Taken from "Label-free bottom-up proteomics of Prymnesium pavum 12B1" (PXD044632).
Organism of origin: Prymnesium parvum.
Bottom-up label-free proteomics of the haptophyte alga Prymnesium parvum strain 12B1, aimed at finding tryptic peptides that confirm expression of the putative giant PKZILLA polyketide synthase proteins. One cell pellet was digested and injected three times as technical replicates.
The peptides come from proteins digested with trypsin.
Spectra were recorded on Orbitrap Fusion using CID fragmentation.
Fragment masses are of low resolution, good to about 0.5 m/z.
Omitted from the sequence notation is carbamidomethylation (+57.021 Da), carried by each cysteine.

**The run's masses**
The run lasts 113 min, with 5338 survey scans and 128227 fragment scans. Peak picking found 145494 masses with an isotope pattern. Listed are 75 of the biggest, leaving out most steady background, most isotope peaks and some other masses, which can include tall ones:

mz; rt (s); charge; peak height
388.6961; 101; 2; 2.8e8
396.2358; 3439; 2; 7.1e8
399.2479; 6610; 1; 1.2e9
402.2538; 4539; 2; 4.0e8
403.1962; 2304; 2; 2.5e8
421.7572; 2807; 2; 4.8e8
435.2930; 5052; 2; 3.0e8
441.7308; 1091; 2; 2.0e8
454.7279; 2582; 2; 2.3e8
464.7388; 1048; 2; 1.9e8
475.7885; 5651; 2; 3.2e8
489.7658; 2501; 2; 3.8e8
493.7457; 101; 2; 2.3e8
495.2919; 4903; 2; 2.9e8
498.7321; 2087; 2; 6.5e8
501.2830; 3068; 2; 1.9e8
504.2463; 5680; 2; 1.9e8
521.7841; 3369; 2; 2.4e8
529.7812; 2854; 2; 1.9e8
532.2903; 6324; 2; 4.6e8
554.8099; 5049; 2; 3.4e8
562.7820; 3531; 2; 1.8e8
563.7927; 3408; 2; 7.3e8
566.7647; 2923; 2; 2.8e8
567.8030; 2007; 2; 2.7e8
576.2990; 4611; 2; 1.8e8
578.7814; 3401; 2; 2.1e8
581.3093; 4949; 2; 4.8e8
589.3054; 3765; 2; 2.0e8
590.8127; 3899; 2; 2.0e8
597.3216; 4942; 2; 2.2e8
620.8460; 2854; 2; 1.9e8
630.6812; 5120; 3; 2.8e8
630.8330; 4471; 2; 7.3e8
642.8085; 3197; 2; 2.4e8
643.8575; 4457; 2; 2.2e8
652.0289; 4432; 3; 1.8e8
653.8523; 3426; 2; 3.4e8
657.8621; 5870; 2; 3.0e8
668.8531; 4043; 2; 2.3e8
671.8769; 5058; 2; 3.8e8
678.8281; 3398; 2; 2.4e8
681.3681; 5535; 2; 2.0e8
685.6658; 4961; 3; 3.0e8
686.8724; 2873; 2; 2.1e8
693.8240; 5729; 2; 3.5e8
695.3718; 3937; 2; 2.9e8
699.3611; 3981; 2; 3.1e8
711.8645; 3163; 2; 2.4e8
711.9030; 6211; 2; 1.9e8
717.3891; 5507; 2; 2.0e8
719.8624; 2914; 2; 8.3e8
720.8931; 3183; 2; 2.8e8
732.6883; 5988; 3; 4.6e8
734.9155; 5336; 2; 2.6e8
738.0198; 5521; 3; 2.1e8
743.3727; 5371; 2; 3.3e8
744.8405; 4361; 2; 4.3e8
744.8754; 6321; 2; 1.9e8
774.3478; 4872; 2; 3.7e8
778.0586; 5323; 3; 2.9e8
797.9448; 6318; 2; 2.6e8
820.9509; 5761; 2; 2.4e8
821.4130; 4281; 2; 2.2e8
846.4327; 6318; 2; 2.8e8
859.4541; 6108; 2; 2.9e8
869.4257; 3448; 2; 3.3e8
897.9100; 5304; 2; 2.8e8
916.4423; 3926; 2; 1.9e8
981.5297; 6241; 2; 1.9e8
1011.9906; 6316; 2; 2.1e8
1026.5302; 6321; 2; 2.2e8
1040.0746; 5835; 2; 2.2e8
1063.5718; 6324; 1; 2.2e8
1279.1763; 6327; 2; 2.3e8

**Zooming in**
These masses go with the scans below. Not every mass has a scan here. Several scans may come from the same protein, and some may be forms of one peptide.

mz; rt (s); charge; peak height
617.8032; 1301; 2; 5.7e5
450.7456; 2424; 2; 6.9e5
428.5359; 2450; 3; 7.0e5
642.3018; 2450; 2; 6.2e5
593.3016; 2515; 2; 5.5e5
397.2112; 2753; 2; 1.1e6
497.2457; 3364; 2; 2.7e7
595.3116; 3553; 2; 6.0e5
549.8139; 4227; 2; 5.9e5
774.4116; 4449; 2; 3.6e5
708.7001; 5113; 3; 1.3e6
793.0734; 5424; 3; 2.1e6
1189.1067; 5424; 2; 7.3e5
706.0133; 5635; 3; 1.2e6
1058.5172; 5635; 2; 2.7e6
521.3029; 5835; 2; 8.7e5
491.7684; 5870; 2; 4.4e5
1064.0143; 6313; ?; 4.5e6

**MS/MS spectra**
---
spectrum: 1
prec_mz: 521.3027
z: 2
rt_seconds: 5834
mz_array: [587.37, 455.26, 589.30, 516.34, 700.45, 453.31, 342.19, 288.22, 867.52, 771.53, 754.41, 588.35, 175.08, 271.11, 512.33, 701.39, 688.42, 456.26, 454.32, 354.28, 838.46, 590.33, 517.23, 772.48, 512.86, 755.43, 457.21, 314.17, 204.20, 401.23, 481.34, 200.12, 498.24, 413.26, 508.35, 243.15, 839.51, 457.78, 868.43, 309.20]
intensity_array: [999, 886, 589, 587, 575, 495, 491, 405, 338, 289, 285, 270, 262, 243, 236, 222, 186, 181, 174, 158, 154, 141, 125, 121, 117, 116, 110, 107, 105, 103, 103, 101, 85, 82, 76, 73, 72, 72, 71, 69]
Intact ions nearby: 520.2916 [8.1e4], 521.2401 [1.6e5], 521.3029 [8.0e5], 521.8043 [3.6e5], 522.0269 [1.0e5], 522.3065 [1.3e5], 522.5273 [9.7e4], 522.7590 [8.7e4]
Likeliest peptide: GAAAALADLLR, 99%
Protein: DAAF9 N-terminal domain-containing protein (AB1Y20_012631, A0AB34IJ00)
Interpreted peaks: 175.08 y1, 288.22 y2, 401.23 y3, 516.34 y4, 587.37 y5, 700.45 y6, 771.53 y7, 200.12 b3, 271.11 b4, 342.19 b5, 455.26 b6, 754.41 b9, 867.52 b10, 508.35 b7-H2O, 243.15 a4, 314.17 a5, 498.24 y4-H2O or a7, 512.33 precursor-H2O(2+), 456.26 b6 isotope, 517.23 y4 isotope, 588.35 y5 isotope, 701.39 y6 isotope, 755.43 b9 isotope, 772.48 y7 isotope, 868.43 b10 isotope

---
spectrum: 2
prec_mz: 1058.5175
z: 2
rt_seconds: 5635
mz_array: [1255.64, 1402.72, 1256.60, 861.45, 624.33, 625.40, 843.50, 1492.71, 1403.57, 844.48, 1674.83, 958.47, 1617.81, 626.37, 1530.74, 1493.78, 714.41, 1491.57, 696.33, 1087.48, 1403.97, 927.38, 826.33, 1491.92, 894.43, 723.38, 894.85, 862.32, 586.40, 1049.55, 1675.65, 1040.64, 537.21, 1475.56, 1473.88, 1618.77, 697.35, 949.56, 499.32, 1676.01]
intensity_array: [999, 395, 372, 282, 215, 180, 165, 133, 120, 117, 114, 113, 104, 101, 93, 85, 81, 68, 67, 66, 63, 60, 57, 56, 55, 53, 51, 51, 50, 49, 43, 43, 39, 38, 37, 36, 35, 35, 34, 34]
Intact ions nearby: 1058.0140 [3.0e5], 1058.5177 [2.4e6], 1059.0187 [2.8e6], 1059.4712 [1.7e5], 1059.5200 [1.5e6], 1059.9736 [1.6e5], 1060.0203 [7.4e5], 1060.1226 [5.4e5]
Likeliest peptide: SLQLGSQFPACGFVSSTTTK, 99%
Protein: Phospholipase B-like (AB1Y20_011495, A0AB34IJY7)
Interpreted peaks: 537.21 y5, 624.33 y6, 723.38 y7, 927.38 y9, 1087.48 y10, 1255.64 y12, 1402.72 y13, 1530.74 y14, 1617.81 y15, 1674.83 y16, 894.43 y17(2+), 499.32 b5, 586.40 b6, 714.41 b7, 861.45 b8, 958.47 b9, 1492.71 b14, 949.56 y18-H2O(2+), 696.33 b7-H2O, 843.50 b8-H2O, 1049.55 precursor-H2O(2+), 862.32 b8 isotope, 1256.60 y12 isotope, 1403.57 y13 isotope, 1493.78 b14 isotope, 1618.77 y15 isotope, 1675.65 y16 isotope

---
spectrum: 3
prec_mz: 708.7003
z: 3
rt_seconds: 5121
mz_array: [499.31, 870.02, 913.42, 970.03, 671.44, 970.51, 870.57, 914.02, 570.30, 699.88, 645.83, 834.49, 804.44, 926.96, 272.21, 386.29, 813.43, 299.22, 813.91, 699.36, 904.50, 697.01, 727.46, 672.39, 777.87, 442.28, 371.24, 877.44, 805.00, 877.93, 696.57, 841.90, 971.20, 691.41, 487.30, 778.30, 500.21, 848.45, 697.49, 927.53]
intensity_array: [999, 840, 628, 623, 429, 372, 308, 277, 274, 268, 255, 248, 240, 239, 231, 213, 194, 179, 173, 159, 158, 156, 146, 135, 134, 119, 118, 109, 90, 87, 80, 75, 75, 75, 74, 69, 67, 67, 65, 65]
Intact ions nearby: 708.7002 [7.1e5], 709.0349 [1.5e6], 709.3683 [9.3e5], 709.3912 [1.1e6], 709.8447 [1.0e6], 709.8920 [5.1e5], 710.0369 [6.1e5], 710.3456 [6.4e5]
Likeliest peptide: GQLSPGSVHGALWYTAGAVPR, 99%
Protein: Phospholipase B-like (AB1Y20_011495, A0AB34IJY7)
Interpreted peaks: 272.21 y2, 371.24 y3, 442.28 y4, 499.31 y5, 570.30 y6, 671.44 y7, 834.49 y8, 699.88 y13(2+), 870.02 y17(2+), 913.42 y18(2+), 970.03 y19(2+), 299.22 b3, 386.29 b4, 645.83 b13(2+), 727.46 b14(2+), 777.87 b15(2+), 813.43 b16(2+), 841.90 b17(2+), 877.44 b18(2+), 926.96 b19(2+), 904.50 y18-H2O(2+), 487.30 b11-H2O(2+), 804.44 b16-H2O(2+), 500.21 y5 isotope, 672.39 y7 isotope

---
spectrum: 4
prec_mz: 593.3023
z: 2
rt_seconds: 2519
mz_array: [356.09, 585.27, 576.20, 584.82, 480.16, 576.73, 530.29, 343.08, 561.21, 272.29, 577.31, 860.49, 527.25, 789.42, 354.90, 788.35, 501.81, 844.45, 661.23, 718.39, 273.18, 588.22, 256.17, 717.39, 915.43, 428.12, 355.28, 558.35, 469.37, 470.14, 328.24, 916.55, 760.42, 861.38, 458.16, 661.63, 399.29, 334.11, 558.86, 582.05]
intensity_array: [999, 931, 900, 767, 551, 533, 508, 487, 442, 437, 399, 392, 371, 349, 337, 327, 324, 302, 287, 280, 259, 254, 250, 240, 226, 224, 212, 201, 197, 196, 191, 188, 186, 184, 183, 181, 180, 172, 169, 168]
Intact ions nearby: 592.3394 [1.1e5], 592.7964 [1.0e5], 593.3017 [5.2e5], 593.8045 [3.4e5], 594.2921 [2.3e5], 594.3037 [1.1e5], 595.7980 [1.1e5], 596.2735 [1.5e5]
Likeliest peptide: LAAAAACVDAPR, 99%
Protein: DAAF9 N-terminal domain-containing protein (AB1Y20_012631, A0AB34IJ00)
Interpreted peaks: 272.29 y2, 343.08 y3, 458.16 y4, 717.39 y6, 788.35 y7, 256.17 b3, 469.37 b6, 585.27 precursor-NH3(2+)

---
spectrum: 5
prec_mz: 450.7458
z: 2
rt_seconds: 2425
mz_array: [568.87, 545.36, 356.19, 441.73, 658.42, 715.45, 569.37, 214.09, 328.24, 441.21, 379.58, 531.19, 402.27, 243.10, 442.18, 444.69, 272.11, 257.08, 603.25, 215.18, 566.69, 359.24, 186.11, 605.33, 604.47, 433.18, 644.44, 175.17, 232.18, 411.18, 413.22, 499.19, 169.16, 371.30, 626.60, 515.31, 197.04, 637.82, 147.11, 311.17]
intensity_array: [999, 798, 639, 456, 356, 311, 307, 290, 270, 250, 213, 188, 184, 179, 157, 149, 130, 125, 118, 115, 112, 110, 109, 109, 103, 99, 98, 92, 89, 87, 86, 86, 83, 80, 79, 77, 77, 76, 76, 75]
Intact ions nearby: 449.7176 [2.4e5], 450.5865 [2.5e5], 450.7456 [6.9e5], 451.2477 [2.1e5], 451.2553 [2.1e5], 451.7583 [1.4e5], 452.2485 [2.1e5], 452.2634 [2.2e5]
Likeliest peptide: GQALEGLGR, 85% / something unlisted, 15%
Interpreted peaks: 175.17 y1, 232.18 y2, 402.27 y4, 531.19 y5, 644.44 y6, 715.45 y7, 186.11 b2, 257.08 b3, 499.19 b5, 214.09 y2-H2O, 328.24 y3-NH3, 169.16 b2-NH3, 441.73 precursor-H2O(2+)

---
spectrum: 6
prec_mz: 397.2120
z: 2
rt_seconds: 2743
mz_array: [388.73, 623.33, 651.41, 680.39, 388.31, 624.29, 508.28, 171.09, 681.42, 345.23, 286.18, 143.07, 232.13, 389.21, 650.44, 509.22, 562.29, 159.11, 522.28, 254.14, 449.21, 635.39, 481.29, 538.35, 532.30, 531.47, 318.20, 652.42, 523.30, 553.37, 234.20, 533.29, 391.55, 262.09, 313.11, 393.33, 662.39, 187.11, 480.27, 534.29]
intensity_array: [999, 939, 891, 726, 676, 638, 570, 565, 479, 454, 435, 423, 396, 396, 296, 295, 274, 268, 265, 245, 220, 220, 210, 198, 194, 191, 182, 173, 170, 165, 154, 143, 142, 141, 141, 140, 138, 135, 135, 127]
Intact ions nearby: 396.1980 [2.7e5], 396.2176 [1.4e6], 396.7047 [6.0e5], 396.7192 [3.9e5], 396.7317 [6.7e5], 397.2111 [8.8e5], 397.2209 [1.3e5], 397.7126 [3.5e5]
Likeliest peptide: LGDYLGR, 99%
Protein: SEC7 domain-containing protein (AB1Y20_011962, A0AB34IPL1)
Interpreted peaks: 232.13 y2, 345.23 y3, 508.28 y4, 623.33 y5, 680.39 y6, 171.09 b2, 286.18 b3, 449.21 b4, 562.29 b5, 143.07 a2, 388.31 precursor-H2O(2+)

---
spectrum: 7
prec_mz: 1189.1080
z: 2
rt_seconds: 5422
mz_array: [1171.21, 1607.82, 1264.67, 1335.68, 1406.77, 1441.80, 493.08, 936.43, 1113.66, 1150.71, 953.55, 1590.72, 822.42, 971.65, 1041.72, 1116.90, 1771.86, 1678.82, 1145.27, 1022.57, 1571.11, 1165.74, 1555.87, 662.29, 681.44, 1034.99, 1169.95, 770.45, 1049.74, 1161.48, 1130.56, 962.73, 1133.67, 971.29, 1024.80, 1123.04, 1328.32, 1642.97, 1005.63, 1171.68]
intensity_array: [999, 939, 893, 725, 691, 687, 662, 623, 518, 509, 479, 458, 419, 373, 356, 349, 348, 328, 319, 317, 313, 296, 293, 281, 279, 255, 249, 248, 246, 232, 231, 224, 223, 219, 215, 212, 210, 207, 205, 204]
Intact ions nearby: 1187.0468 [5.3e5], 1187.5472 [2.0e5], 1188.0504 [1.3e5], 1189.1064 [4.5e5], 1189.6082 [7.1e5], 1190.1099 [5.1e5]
Likeliest peptide: IITASAAAANSAANTLNSELSTSAK, 99%
Protein: a variant or close relative of Uncharacterized protein (AB1Y20_003060, A0AB34JD70)
Interpreted peaks: 822.42 y8, 936.43 y9, 1049.74 y10, 1150.71 y11, 1264.67 y12, 1335.68 y13, 1406.77 y14, 1607.82 y16, 1678.82 y17, 770.45 b9, 971.65 b11, 1113.66 b13, 1441.80 b16, 1555.87 b17, 1642.97 b18, 1771.86 b19, 1133.67 y11-NH3, 681.44 b8-H2O, 953.55 b11-H2O

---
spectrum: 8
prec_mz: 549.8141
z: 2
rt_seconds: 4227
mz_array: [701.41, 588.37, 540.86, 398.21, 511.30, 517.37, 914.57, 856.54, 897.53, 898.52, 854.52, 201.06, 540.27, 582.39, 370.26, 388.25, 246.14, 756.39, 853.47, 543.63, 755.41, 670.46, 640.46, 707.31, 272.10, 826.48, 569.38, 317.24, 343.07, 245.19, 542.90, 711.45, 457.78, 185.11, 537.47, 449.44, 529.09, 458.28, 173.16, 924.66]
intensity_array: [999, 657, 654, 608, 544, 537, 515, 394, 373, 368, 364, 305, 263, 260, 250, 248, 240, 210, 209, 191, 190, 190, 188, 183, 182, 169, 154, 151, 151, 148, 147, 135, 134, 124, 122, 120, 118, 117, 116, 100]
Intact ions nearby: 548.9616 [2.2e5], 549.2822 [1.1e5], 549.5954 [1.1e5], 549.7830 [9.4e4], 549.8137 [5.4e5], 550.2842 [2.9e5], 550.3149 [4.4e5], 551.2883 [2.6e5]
Likeliest peptide: ALGGVLAEAAAR, 99%
Protein: Fe2OG dioxygenase domain-containing protein (AB1Y20_015595, A0AB34JX83)
Interpreted peaks: 246.14 y2, 317.24 y3, 388.25 y4, 517.37 y5, 588.37 y6, 701.41 y7, 914.57 y10, 457.78 y10(2+), 185.11 b2, 398.21 b5, 511.30 b6, 582.39 b7, 711.45 b8, 853.47 b10, 924.66 b11, 897.53 y10-NH3, 370.26 a5 or y4-H2O, 540.86 precursor-H2O(2+)

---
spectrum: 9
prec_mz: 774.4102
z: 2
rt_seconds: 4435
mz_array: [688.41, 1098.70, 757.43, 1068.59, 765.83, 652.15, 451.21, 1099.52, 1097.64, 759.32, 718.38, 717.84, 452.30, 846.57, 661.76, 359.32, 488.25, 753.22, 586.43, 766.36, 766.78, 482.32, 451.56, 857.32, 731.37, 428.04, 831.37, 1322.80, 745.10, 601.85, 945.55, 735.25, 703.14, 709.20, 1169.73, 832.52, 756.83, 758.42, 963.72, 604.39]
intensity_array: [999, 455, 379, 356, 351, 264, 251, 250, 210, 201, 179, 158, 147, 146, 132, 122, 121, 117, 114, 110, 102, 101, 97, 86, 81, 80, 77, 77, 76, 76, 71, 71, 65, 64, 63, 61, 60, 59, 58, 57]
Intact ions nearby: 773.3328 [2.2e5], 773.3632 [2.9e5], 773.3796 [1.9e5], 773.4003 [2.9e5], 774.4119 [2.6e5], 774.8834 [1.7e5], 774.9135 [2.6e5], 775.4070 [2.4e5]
Likeliest peptide: GGPPAAPGILMPASSPK, 90%
Protein: FH2 domain-containing protein (AB1Y20_019670, A0AB34JRL8)
Interpreted peaks: 586.43 y6, 1097.64 y11, 451.21 b6, 718.38 b9, 831.37 b10, 945.55 b11-NH3, 765.83 precursor-H2O(2+), 766.36 precursor-NH3(2+)

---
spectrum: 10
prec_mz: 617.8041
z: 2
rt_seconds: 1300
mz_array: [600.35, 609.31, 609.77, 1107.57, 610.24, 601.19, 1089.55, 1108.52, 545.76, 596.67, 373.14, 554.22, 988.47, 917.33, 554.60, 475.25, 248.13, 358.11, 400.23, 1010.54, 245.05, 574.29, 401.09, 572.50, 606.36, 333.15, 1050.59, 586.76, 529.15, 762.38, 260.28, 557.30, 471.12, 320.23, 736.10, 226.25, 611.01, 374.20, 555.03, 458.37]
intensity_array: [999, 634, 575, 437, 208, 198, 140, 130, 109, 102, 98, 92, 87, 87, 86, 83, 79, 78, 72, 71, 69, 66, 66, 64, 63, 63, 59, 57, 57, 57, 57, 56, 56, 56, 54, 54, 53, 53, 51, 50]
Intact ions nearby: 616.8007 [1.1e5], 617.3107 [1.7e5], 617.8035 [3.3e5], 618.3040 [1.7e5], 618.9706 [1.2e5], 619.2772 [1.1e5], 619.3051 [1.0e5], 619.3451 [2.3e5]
Likeliest peptide: unidentified

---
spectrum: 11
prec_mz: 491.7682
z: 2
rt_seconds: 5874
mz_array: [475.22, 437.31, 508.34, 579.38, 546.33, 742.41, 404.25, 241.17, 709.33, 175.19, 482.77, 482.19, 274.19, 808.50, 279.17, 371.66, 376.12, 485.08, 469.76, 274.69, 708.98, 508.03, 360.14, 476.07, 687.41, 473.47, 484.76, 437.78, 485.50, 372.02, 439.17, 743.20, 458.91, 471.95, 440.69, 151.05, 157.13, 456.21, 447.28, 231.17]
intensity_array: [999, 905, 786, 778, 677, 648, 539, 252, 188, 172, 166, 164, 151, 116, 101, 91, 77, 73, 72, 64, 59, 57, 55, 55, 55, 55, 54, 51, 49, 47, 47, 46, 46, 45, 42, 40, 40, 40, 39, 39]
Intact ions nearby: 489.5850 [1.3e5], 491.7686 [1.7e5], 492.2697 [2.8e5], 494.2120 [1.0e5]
Likeliest peptide: [Formyl]-IVYAAYVR, 90%
Protein: Uncharacterized protein (AB1Y20_003060, A0AB34JD70)
Interpreted peaks: 175.19 y1, 274.19 y2, 437.31 y3, 508.34 y4, 579.38 y5, 742.41 y6, 371.66 y6(2+), 241.17 b2, 404.25 b3, 475.22 b4, 546.33 b5, 709.33 b6, 808.50 b7, 157.13 y1-H2O, 447.28 a4, 482.77 precursor-H2O(2+), 476.07 b4 isotope

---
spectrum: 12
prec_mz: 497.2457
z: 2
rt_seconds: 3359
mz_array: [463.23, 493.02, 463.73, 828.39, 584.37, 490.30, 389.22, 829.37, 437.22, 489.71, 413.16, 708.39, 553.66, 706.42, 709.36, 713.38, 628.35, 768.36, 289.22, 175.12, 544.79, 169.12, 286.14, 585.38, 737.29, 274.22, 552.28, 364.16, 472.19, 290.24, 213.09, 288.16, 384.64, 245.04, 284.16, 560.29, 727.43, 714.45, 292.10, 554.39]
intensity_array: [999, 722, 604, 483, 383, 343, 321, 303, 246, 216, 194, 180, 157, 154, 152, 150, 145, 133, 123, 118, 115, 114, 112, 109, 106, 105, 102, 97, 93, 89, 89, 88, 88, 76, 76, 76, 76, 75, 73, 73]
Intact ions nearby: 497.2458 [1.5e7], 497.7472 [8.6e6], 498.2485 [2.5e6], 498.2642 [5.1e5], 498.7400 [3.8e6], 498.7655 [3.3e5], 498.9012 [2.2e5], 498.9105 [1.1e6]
Likeliest peptide: none found

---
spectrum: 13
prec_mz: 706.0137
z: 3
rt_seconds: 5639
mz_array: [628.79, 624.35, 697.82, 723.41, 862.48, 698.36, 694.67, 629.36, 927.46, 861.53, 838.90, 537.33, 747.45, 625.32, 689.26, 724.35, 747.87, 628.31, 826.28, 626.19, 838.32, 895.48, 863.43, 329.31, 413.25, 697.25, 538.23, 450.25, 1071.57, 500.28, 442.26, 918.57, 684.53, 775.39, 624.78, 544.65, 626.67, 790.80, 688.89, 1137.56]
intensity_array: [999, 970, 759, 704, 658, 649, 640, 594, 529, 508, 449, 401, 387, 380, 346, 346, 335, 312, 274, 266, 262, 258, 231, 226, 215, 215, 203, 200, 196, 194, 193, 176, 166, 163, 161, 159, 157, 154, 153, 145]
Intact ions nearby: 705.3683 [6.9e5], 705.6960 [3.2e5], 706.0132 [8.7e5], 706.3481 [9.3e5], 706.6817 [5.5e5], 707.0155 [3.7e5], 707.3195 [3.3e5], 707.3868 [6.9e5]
The same neutral mass as scan 2, in a different charge state and at about the same time. Shared peaks include scan 2's b8, y5, y6, y7 and y9.
Likeliest peptide: SLQLGSQFPACGFVSSTTTK, 90%
Protein: Phospholipase B-like (AB1Y20_011495, A0AB34IJY7)
Interpreted peaks: 450.25 y4, 537.33 y5, 624.35 y6, 723.41 y7, 927.46 y9, 544.65 y10(2+), 628.79 y12(2+), 838.32 y16(2+), 329.31 b3, 442.26 b4, 861.53 b8, 697.82 b13(2+), 790.80 b15(2+), 724.35 y7 isotope

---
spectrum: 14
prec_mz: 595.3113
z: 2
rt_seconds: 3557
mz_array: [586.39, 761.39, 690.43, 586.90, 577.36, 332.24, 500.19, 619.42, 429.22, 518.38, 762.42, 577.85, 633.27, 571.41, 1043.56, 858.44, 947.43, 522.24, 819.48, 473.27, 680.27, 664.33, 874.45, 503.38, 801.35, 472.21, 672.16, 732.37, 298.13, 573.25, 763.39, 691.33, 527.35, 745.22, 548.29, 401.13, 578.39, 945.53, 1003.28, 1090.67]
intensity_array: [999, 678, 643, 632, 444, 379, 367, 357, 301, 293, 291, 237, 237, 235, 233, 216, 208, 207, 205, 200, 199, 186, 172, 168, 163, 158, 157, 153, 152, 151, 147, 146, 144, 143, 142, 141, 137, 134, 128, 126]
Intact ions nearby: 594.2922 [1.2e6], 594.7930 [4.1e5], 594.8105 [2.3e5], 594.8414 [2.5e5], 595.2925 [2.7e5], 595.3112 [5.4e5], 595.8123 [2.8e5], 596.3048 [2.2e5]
Likeliest peptide: VSEIAATWGQK, 99%
Protein: FH2 domain-containing protein (AB1Y20_019670, A0AB34JRL8)
Interpreted peaks: 332.24 y3, 518.38 y4, 619.42 y5, 690.43 y6, 761.39 y7, 874.45 y8, 1090.67 y10, 429.22 b4, 571.41 b6, 858.44 b8, 1043.56 b10, 298.13 b3-H2O, 500.19 b5 or y4-H2O, 586.39 precursor-H2O(2+), 691.33 y6 isotope, 762.42 y7 isotope

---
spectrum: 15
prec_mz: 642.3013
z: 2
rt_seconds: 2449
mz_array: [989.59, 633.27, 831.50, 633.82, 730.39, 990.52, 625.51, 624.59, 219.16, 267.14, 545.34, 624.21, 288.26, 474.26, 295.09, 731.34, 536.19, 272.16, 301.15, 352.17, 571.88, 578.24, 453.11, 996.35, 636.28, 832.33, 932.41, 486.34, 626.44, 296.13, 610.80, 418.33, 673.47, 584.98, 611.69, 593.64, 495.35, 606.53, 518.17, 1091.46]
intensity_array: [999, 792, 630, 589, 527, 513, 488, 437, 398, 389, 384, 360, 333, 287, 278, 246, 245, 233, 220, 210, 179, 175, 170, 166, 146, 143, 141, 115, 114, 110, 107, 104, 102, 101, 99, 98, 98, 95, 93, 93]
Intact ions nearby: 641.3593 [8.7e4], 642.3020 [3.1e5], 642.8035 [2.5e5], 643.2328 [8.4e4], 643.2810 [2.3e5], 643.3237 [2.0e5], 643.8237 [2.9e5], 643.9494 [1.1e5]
Likeliest peptide: YMGTTGQAGEIR, 99%
Protein: Glycylpeptide N-tetradecanoyltransferase (AB1Y20_016382, A0AB34IDU0)
Interpreted peaks: 288.26 y2, 474.26 y4, 545.34 y5, 673.47 y6, 730.39 y7, 831.50 y8, 932.41 y9, 989.59 y10, 495.35 y10(2+), 295.09 b2, 352.17 b3, 453.11 b4, 996.35 b10, 486.34 y10-H2O(2+), 536.19 b5-H2O, 1091.46 b11-H2O, 267.14 a2, 633.27 precursor-H2O(2+), 731.34 y7 isotope, 832.33 y8 isotope, 990.52 y10 isotope

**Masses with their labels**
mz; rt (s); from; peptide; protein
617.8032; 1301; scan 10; unassigned; -
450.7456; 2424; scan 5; GQALEGLGR; -
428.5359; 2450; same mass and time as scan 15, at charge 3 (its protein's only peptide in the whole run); YMGTTGQAGEIR; Glycylpeptide N-tetradecanoyltransferase (A0AB34IDU0) (rests on one peptide)
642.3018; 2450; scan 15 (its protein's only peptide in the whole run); YMGTTGQAGEIR; Glycylpeptide N-tetradecanoyltransferase (A0AB34IDU0) (rests on one peptide)
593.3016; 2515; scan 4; LAAAAACVDAPR; DAAF9 N-terminal domain-containing protein (A0AB34IJ00)
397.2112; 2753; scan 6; LGDYLGR; SEC7 domain-containing protein (A0AB34IPL1)
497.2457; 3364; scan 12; unassigned; -
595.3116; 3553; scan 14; VSEIAATWGQK; FH2 domain-containing protein (A0AB34JRL8)
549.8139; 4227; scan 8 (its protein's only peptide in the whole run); ALGGVLAEAAAR; Fe2OG dioxygenase domain-containing protein (A0AB34JX83) (rests on one peptide)
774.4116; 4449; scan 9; GGPPAAPGILMPASSPK; FH2 domain-containing protein (A0AB34JRL8)
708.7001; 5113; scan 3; GQLSPGSVHGALWYTAGAVPR; Phospholipase B-like (A0AB34IJY7)
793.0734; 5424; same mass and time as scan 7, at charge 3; IITASAAAANSAANTLNSELSTSAK; a variant or close relative of Uncharacterized protein (A0AB34JD70)
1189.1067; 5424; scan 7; IITASAAAANSAANTLNSELSTSAK; a variant or close relative of Uncharacterized protein (A0AB34JD70)
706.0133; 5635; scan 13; SLQLGSQFPACGFVSSTTTK; Phospholipase B-like (A0AB34IJY7)
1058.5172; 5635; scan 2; SLQLGSQFPACGFVSSTTTK; Phospholipase B-like (A0AB34IJY7)
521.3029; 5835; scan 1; GAAAALADLLR; DAAF9 N-terminal domain-containing protein (A0AB34IJ00)
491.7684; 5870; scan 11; [Formyl]-IVYAAYVR; Uncharacterized protein (A0AB34JD70)
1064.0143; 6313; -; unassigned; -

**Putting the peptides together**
- Scans 1 and 4: 2 peptides of DAAF9 N-terminal domain-containing protein (AB1Y20_012631, A0AB34IJ00). These scans cover residues 968-979 and 1037-1047 of its 1279 residues.
- Scans 2, 3 and 13: 2 peptides of Phospholipase B-like (AB1Y20_011495, A0AB34IJY7). These scans cover residues 143-163 and 214-233 of its 514 residues.
- Scans 7 and 11: 2 peptides of Uncharacterized protein (AB1Y20_003060, A0AB34JD70) or of its close relatives.
- Scans 9 and 14: 2 peptides of FH2 domain-containing protein (AB1Y20_019670, A0AB34JRL8). These scans cover residues 190-217 of its 694 residues.